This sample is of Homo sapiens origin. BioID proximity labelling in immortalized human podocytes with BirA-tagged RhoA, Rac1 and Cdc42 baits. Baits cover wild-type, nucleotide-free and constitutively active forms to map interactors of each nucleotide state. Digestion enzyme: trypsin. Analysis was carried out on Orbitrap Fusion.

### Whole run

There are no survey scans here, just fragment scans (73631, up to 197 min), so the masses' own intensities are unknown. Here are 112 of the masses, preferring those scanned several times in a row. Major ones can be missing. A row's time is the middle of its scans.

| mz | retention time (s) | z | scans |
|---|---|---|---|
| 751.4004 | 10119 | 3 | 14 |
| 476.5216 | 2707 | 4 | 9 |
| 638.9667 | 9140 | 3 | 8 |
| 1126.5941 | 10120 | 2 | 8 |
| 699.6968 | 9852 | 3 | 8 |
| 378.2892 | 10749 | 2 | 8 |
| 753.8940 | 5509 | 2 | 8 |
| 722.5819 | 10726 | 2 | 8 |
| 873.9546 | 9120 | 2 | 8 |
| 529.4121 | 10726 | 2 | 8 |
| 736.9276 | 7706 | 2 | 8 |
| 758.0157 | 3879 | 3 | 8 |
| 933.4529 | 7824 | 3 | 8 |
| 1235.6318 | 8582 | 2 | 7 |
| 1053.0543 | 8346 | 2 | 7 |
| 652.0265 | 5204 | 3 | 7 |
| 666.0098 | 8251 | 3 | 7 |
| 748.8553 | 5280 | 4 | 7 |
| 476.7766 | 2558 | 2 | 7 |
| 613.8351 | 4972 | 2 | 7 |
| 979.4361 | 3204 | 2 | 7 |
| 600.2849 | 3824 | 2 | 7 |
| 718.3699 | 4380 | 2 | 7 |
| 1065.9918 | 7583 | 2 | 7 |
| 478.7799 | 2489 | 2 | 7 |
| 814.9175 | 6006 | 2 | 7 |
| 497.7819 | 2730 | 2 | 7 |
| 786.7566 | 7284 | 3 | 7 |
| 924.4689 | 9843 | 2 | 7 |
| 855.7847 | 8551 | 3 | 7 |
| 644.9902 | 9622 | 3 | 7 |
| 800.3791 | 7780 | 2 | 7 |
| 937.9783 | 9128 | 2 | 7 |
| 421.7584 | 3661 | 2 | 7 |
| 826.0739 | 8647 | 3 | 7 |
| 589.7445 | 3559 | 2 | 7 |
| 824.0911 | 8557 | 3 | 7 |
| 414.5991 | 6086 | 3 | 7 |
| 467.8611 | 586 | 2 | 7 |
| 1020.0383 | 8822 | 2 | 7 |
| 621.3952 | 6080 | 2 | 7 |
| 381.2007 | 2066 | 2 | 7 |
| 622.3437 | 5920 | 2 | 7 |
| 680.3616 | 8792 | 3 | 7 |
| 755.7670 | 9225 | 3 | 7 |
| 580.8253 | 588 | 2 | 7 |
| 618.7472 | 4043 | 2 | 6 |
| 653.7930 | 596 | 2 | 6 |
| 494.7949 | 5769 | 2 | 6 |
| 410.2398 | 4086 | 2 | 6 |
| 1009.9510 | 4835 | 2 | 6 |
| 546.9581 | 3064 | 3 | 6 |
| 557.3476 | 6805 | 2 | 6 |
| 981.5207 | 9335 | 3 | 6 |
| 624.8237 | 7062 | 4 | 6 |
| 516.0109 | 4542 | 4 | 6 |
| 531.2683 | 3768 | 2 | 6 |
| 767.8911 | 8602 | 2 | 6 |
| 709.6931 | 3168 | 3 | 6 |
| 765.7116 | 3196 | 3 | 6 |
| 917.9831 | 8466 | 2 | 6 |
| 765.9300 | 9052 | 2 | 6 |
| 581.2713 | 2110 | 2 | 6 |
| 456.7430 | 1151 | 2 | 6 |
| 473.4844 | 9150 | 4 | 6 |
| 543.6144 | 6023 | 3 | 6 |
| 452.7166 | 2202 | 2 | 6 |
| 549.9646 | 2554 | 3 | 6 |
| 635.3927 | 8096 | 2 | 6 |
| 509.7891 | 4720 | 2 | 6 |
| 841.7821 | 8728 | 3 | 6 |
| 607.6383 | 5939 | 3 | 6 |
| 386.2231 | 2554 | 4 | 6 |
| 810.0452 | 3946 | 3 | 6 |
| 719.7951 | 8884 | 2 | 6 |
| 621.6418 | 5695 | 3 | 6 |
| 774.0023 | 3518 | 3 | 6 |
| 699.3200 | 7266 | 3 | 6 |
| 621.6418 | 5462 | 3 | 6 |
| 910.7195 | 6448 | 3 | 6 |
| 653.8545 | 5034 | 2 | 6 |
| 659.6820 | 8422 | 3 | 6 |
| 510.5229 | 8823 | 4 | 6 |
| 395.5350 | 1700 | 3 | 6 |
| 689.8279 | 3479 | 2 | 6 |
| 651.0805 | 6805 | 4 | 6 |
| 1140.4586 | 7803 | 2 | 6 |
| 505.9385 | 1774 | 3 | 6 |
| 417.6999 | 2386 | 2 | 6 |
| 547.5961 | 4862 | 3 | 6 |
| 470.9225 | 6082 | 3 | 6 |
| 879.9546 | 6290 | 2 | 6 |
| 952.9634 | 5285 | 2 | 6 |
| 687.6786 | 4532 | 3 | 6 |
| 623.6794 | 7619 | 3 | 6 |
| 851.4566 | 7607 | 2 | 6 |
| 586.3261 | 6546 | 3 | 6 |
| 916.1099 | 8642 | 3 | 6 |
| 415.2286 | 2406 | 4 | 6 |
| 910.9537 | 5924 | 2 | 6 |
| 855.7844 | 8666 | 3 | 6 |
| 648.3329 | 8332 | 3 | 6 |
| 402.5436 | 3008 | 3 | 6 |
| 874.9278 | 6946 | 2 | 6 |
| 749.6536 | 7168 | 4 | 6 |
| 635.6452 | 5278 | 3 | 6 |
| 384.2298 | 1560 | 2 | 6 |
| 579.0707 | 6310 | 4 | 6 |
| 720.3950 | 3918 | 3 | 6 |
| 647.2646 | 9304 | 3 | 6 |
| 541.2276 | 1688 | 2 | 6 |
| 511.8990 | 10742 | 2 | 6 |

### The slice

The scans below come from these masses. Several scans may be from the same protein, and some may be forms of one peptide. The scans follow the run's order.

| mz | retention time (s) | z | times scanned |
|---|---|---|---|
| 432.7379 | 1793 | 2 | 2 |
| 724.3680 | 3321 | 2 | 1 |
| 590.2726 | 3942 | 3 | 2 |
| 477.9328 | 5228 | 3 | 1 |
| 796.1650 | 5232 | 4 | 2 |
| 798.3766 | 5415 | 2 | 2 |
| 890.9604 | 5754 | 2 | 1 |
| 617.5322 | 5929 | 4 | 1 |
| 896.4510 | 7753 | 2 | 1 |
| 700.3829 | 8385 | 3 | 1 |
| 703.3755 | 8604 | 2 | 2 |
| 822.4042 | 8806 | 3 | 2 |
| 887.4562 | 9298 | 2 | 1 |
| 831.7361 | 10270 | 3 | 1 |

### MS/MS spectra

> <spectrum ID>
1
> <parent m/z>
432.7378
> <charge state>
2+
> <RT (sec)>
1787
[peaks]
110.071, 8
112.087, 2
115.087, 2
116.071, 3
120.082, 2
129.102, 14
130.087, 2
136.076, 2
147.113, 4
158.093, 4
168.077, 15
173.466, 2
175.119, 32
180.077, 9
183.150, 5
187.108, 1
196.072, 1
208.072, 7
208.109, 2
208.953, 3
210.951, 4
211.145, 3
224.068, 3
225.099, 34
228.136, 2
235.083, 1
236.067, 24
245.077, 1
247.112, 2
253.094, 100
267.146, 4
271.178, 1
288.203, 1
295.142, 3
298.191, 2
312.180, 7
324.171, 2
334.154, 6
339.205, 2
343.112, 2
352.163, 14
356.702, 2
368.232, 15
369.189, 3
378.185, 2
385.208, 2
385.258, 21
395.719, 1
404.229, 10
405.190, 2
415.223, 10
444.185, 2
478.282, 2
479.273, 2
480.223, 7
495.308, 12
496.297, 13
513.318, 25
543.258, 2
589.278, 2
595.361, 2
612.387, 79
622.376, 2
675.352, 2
Peptide matches:
#1 (fo)-HSVQPIR (confidence 50%)
#2 (fo)-HSVPQIR (confidence 15%)
#3 HS(fo)VPQIR (confidence 10%)
#4 another sequence or form (confidence 25%)
Peaks accounted for (first sequence): 110.07 [Imm-H]; 112.09 [Imm-R-NH3]; 158.09 [y1-NH3]; 175.12 [y1]; 183.15 [int(PI-CO)]; 187.11 [int(SV)]; 211.15 [int(PI)]; 225.10 [a2]; 228.14 [int(VQ)]; 235.08 [b2-H2O]; 253.09 [b2]; 271.18 [y2-NH3]; 288.20 [y2]; 324.17 [a3]; 334.15 [b3-H2O]; 339.21 [int(QPI)]; 352.16 [b3]; 368.23 [y3-NH3]; 385.26 [y3]; 480.22 [b4]; 495.31 [y4-H2O]; 513.32 [y4]; 595.36 [y5-NH3]; 612.39 [y5]

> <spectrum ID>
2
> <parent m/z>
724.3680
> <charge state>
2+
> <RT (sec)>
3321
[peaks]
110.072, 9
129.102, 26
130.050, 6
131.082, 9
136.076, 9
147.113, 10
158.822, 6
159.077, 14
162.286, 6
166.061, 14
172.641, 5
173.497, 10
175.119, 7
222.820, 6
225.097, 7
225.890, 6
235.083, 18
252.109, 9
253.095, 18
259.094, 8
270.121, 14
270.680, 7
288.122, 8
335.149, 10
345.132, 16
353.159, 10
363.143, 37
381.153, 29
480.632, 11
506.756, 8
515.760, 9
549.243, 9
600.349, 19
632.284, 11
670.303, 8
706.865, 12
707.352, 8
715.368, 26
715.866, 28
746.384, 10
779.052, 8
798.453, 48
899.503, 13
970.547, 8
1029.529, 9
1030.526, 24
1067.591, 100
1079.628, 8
Peptide matches:
#1 (fo)-HSQPATPTPLQSR (confidence 85%)
#2 another sequence or form (confidence 15%)
From: PDZ and LIM domain protein 7 (PDLIM7, Q9NR12)
Peaks accounted for: 110.07 [Imm-H]; 166.06 [b1]; 175.12 [y1]; 225.10 [a2]; 235.08 [b2-H2O]; 253.10 [b2]; 353.16 [a3]; 363.14 [b3-H2O]; 381.15 [b3]; 549.24 [b5]; 600.35 [y5]; 632.28 [b6-H2O]; 715.37 [precursor-H2O^2]; 715.87 [precursor-NH3^2]; 798.45 [y7]; 899.50 [y8]; 970.55 [y9]; 1067.59 [y10]

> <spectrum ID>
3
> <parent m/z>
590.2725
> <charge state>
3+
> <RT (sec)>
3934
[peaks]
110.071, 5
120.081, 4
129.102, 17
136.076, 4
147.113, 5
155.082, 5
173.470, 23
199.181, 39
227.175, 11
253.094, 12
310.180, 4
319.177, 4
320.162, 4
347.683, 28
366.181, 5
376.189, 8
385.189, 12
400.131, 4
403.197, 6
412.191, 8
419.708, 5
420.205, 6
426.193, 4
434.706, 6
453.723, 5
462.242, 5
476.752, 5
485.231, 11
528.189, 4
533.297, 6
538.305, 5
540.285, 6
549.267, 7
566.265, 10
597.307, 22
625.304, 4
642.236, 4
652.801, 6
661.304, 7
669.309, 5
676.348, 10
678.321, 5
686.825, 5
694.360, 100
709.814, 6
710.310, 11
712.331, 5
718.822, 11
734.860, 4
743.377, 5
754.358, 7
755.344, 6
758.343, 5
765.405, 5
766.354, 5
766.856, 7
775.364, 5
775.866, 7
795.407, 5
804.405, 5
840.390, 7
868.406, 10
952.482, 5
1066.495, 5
Peptide matches: unassigned

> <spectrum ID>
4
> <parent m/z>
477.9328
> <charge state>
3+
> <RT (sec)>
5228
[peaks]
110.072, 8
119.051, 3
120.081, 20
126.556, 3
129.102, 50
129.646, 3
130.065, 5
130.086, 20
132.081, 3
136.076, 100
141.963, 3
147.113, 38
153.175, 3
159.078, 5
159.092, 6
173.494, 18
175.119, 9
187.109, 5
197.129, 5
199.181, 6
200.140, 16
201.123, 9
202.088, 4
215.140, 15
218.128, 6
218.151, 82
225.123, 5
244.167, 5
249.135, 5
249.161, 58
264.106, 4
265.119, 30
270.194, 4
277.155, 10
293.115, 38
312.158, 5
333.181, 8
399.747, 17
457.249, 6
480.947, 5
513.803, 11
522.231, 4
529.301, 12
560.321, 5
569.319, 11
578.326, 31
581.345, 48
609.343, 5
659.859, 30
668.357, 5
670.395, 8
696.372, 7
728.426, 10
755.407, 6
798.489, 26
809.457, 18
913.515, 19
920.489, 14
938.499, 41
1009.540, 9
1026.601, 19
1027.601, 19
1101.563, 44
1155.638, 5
Peptide matches:
#1 IYELDLRPVDAK (confidence 99%)
From: Rho GTPase-activating protein 5 (ARHGAP5, Q13017)
Peaks accounted for: 129.10 [y1-H2O]; 130.09 [y1-NH3]; 136.08 [Imm-Y]; 147.11 [y1]; 197.13 [int(PV)]; 200.14 [y2-H2O]; 201.12 [y2-NH3]; 218.15 [y2]; 249.16 [a2]; 265.12 [int(YE-CO)]; 270.19 [int(LR)]; 277.16 [b2]; 293.12 [int(YE)]; 312.16 [int(PVD)]; 333.18 [y3]; 399.75 [y7^2]; 513.80 [y9^2]; 529.30 [y5]; 569.32 [y10-H2O^2]; 578.33 [y10^2]; 659.86 [y11^2]; 798.49 [y7]; 913.52 [y8]; 1026.60 [y9]; 1027.60 [y9 M+1]; 1155.64 [y10]

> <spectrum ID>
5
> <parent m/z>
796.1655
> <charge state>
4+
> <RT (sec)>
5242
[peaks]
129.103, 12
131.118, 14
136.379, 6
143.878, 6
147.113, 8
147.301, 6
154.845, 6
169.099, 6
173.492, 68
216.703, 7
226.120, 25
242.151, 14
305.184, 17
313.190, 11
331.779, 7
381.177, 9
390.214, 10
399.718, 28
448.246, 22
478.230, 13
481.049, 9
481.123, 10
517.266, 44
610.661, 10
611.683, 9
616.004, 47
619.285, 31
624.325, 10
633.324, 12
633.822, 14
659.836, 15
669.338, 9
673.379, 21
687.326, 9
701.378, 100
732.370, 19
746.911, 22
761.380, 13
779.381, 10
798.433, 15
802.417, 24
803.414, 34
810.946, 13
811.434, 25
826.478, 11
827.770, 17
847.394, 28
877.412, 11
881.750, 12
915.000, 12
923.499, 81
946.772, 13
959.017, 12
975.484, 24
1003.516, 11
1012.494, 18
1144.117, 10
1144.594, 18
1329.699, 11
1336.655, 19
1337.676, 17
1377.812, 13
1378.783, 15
Peptide matches:
#1 TARPFGAPPPADSAPQQN(deam)GQPLRPLVPDASK (confidence 80%)
#2 TARPFGAPPPADSAPQQNGQ(deam)PLRPLVPDASK (confidence 5%)
The site of the modification is ambiguous.
From: PDZ and LIM domain protein 7 (PDLIM7, Q9NR12)
Peaks accounted for (first sequence): 129.10 [y1-H2O]; 147.11 [y1]; 169.10 [int(AP)]; 226.12 [int(PQ)]; 305.18 [y3]; 381.18 [int(PPAD)]; 399.72 [b8^2]; 448.25 [b9^2]; 478.23 [int(PPPAD)]; 517.27 [y5]; 616.00 [y17^3]; 624.33 [b13-H2O^2]; 633.32 [b13^2]; 633.82 [b13^2 M+1]; 659.84 [b14-H2O^2]; 673.38 [a7]; 701.38 [b7]; 746.91 [y14^2]; 798.43 [b8]; 802.42 [y15-NH3^2]; 810.95 [y15^2]; 826.48 [y8]; 827.77 [y24^3]; 915.00 [y17-NH3^2]; 923.50 [y17^2]; 959.02 [y18^2]; 1144.12 [y22^2]; 1336.66 [b14]; 1377.81 [y13]

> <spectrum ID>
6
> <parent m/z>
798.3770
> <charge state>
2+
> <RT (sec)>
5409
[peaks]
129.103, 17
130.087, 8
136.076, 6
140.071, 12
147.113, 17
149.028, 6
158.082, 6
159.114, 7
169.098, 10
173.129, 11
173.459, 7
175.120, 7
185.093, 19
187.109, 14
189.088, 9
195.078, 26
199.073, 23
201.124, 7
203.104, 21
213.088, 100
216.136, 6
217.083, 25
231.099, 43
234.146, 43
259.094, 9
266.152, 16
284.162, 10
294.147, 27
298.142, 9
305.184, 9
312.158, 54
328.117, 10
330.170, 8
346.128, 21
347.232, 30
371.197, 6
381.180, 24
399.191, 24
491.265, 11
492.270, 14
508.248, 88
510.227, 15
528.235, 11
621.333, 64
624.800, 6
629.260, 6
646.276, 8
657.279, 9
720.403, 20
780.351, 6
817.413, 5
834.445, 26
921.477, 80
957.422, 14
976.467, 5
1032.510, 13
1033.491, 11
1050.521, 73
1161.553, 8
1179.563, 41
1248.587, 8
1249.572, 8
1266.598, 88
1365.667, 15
Peptide matches:
#1 ETVSEESNVLC(cm)LSK (confidence 99%)
From: Elongation factor 2 (EEF2, P13639)
Peaks accounted for: 129.10 [y1-H2O]; 130.09 [y1-NH3]; 147.11 [y1]; 159.11 [int(VS-CO)]; 169.10 [int(VS-H2O)]; 173.13 [int(TV-CO)]; 187.11 [int(VS)]; 189.09 [int(SE-CO)]; 199.07 [int(SE-H2O)]; 201.12 [int(TV)]; 203.10 [a2]; 213.09 [b2-H2O]; 216.14 [y2-H2O]; 217.08 [int(SE)]; 231.10 [b2]; 234.15 [y2]; 259.09 [int(EE)]; 312.16 [b3-H2O]; 328.12 [int(SEE-H2O)]; 330.17 [b3]; 346.13 [int(SEE)]; 347.23 [y3]; 399.19 [b4-H2O]; 508.25 [y4]; 528.24 [b5-H2O]; 621.33 [y5]; 624.80 [y11-H2O^2]; 657.28 [b6-H2O]; 720.40 [y6]; 817.41 [y7-NH3]; 834.45 [y7]; 921.48 [y8]; 957.42 [b9-H2O]; 1032.51 [y9-H2O]; 1033.49 [y9-NH3]; 1050.52 [y9]; 1161.55 [y10-H2O]; 1179.56 [y10]; 1248.59 [y11-H2O]; 1249.57 [y11-NH3]; 1266.60 [y11]; 1365.67 [y12]

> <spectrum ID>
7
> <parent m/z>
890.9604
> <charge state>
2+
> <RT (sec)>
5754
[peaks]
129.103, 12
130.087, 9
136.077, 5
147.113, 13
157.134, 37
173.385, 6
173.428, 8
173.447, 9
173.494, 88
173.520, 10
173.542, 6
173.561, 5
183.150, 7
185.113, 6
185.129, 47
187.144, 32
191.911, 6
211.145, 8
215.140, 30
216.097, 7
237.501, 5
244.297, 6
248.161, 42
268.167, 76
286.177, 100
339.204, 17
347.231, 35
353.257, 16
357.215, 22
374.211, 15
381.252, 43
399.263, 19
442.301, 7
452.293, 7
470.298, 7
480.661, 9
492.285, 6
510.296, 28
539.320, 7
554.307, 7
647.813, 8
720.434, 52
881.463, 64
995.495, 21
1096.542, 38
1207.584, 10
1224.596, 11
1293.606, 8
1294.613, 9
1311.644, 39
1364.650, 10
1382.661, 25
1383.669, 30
Peptide matches:
#1 AITIASQTNC(cm)PLYVTK (confidence 99%)
From: Isoform LCRMP-4 of Dihydropyrimidinase-related protein 3 (DPYSL3, Q14195-2) (or a close relative)
Peaks accounted for: 129.10 [y1-H2O]; 130.09 [y1-NH3]; 136.08 [Imm-Y]; 147.11 [y1]; 157.13 [a2]; 183.15 [int(PL-CO)]; 185.13 [b2]; 187.14 [int(IT-CO)]; 211.15 [int(PL)]; 215.14 [int(IT)]; 216.10 [int(SQ)]; 248.16 [y2]; 268.17 [b3-H2O]; 286.18 [b3]; 347.23 [y3]; 374.21 [int(PLY)]; 381.25 [b4-H2O]; 399.26 [b4]; 442.30 [a5]; 452.29 [b5-H2O]; 470.30 [b5]; 492.29 [y4-H2O]; 510.30 [y4]; 539.32 [b6-H2O]; 647.81 [y11-NH3^2]; 720.43 [y6]; 995.50 [y8]; 1096.54 [y9]; 1207.58 [y10-NH3]; 1224.60 [y10]; 1293.61 [y11-H2O]; 1294.61 [y11-NH3]; 1311.64 [y11]; 1364.65 [y12-H2O]; 1382.66 [y12]; 1383.67 [y12 M+1]

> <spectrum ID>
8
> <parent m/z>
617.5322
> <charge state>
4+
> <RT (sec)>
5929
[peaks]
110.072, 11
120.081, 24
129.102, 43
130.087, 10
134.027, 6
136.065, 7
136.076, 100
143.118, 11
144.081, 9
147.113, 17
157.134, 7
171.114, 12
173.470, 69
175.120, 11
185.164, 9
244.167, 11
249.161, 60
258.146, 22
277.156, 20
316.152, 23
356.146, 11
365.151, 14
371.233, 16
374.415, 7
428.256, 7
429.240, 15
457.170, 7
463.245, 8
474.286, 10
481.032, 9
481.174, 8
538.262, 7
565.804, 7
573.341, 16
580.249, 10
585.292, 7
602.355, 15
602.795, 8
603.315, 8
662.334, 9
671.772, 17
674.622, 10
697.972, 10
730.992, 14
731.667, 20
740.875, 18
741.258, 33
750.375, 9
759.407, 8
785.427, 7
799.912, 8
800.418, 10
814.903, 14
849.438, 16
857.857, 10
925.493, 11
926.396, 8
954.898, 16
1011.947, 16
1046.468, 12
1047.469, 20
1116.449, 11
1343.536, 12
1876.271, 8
Peptide matches:
#1 YLVALGHAYHPEEFVC(cm)SQC(cm)GK (confidence 90%)
From: PDZ and LIM domain protein 7 (PDLIM7, Q9NR12)
Peaks accounted for: 110.07 [Imm-H]; 120.08 [Imm-F]; 129.10 [y1-H2O]; 130.09 [y1-NH3]; 136.08 [Imm-Y]; 147.11 [y1]; 249.16 [a2]; 277.16 [b2]; 356.15 [int(PEE)]; 365.15 [y3]; 580.25 [y5]; 671.77 [y11^2]; 697.97 [y18^3]; 730.99 [y19^3]; 740.88 [b13^2]; 741.26 [y6]; 1046.47 [y18^2]; 1116.45 [y9]

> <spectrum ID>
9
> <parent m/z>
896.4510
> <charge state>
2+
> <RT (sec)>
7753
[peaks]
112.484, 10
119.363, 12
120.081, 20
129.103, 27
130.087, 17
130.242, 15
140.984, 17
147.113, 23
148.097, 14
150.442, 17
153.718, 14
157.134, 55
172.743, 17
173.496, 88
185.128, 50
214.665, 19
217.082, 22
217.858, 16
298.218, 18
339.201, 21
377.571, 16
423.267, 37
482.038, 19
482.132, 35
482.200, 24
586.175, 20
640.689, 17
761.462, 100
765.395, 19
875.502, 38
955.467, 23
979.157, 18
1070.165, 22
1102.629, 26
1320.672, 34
Peptide matches:
#1 ALTDAGC(cm)NLNPLQYIK (confidence 90%)
From: Sec1 family domain-containing protein 1 (SCFD1, Q8WVM8)
Peaks accounted for: 129.10 [y1-H2O]; 130.09 [y1-NH3]; 147.11 [y1]; 157.13 [a2]; 185.13 [b2]; 217.08 [int(TD)]; 339.20 [int(PLQ)]; 423.27 [y3]; 761.46 [y6]; 875.50 [y7]; 1102.63 [y9]; 1320.67 [y11]

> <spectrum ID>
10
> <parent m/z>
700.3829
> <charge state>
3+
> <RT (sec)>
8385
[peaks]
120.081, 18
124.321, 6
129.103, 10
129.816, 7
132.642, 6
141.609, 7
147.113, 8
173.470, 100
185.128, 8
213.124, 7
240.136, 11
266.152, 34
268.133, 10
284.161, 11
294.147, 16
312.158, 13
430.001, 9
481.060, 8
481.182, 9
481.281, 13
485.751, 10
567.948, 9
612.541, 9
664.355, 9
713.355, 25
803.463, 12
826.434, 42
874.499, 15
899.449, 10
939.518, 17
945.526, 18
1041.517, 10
Peptide matches:
#1 (fo)-SKLEDIANAALAASAVTQVAK (confidence 25%)
#2 S(fo)KLEDIANAALAASAVTQVAK (confidence 5%)
#3 another sequence or form (confidence 70%)
The site of the modification is ambiguous.
From: Sec1 family domain-containing protein 1 (SCFD1, Q8WVM8), if the peptide is right
Peaks accounted for (first sequence): 129.10 [y1-H2O]; 147.11 [y1]; 485.75 [b9^2]; 803.46 [y8]; 874.50 [y9]; 899.45 [b8]; 1041.52 [b10]

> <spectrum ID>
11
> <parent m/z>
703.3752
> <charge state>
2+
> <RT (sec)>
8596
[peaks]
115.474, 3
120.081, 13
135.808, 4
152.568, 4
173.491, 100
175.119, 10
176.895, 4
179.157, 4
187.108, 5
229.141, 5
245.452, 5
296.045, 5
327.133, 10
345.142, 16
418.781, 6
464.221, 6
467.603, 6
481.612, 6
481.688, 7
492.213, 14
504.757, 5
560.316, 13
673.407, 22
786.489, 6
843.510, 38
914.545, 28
Peptide matches:
#1 FNETQIK(cm)QALR (confidence 35%)
#2 another sequence or form (confidence 65%)
From: Rho GTPase-activating protein 5 (ARHGAP5, Q13017), if the peptide is right
Peaks accounted for: 120.08 [Imm-F]; 175.12 [y1]; 327.13 [int(NET-H2O)]; 345.14 [int(NET)]; 464.22 [a4]; 492.21 [b4]; 673.41 [y5]; 786.49 [y6]; 914.55 [y7]

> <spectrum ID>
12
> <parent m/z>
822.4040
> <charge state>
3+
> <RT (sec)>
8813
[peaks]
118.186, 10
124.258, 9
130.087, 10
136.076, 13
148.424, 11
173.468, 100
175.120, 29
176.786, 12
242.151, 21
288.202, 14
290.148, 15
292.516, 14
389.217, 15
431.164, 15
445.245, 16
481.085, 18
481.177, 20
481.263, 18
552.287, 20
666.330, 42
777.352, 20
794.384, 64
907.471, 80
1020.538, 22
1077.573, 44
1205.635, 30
Peptide matches:
#1 SC(cm)TVLNVEGDALGAGLLQNYVDR (confidence 90%)
From: Neutral amino acid transporter B(0) (SLC1A5, Q15758)
Peaks accounted for: 136.08 [Imm-Y]; 175.12 [y1]; 242.15 [int(LQ)]; 290.15 [y2]; 389.22 [y3]; 431.16 [b4-H2O]; 552.29 [y4]; 666.33 [y5]; 777.35 [y6-NH3]; 794.38 [y6]; 907.47 [y7]; 1077.57 [y9]; 1205.64 [y11]

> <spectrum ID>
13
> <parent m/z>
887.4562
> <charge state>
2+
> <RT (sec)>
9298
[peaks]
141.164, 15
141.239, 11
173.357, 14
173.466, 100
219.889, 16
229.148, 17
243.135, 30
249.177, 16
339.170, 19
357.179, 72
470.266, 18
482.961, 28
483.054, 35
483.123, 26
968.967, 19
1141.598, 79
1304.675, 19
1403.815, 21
Peptide matches:
#1 (fo)-TINLYPLTNYTFGTK (confidence 30%)
#2 T(fo)INLYPLTNYTFGTK (confidence 10%)
#3 another sequence or form (confidence 60%)
The site of the modification is ambiguous.
From: Cleavage and polyadenylation specificity factor subunit 5 (NUDT21, O43809), if the peptide is right
Peaks accounted for (first sequence): 243.14 [b2]; 339.17 [b3-H2O]; 357.18 [b3]; 470.27 [b4]; 1141.60 [y10]; 1304.68 [y11]

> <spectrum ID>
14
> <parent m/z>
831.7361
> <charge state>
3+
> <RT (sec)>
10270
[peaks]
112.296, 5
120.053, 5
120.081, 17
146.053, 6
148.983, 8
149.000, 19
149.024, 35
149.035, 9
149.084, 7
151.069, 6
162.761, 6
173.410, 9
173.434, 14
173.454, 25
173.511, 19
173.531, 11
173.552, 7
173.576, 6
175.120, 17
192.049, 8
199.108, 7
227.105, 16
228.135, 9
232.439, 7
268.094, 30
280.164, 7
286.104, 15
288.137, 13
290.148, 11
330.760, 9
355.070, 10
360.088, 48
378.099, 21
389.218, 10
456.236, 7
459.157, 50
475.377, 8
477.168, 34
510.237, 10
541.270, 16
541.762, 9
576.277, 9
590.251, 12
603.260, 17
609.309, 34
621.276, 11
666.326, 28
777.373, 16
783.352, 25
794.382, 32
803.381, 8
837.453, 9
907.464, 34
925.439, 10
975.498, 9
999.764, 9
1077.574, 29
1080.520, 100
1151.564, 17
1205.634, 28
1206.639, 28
Against scan 12, this peptide measures about 28.00 Da heavier. The peaks in common include scan 12's y1, y2, y3, y5, y6, y7, y9 and y11.
Peptide matches:
#1 (fo)-SC(cm)TVLNVEGDALGAGLLQNYVDR (confidence 90%)
From: Neutral amino acid transporter B(0) (SLC1A5, Q15758)
Peaks accounted for: 175.12 [y1]; 290.15 [y2]; 360.09 [b3-H2O]; 378.10 [b3]; 389.22 [y3]; 459.16 [b4-H2O]; 477.17 [b4]; 590.25 [b5]; 666.33 [y5]; 794.38 [y6]; 907.46 [y7]; 1077.57 [y9]; 1205.63 [y11]; 1206.64 [y11 M+1]

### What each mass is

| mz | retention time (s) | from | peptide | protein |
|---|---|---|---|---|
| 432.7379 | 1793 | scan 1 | (fo)-HSVQPIR (uncertain) | - |
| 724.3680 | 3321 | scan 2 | (fo)-HSQPATPTPLQSR | PDLIM7 |
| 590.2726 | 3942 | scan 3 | no label | - |
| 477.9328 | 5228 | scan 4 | IYELDLRPVDAK | ARHGAP5 |
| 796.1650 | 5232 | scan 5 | TARPFGAPPPADSAPQQN(deam)GQPLRPLVPDASK (site uncertain) | PDLIM7 |
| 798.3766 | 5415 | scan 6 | ETVSEESNVLC(cm)LSK | EEF2 |
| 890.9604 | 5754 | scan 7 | AITIASQTNC(cm)PLYVTK | DPYSL3 (or a close relative) |
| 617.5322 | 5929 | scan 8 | YLVALGHAYHPEEFVC(cm)SQC(cm)GK | PDLIM7 |
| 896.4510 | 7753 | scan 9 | ALTDAGC(cm)NLNPLQYIK | SCFD1 |
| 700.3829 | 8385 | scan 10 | (fo)-SKLEDIANAALAASAVTQVAK (only a guess) | SCFD1, if the peptide is right |
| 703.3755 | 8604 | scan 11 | FNETQIK(cm)QALR (only a guess) | ARHGAP5, if the peptide is right |
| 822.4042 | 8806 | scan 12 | SC(cm)TVLNVEGDALGAGLLQNYVDR | SLC1A5 |
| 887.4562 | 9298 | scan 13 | (fo)-TINLYPLTNYTFGTK (only a guess) | NUDT21, if the peptide is right |
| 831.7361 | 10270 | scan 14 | (fo)-SC(cm)TVLNVEGDALGAGLLQNYVDR | SLC1A5 |

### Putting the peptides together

- Scans 2, 5 and 8: 3 peptides of PDZ and LIM domain protein 7 (PDLIM7, Q9NR12). These scans cover residues 115-145, 246-258 and 293-313 of its 457 residues.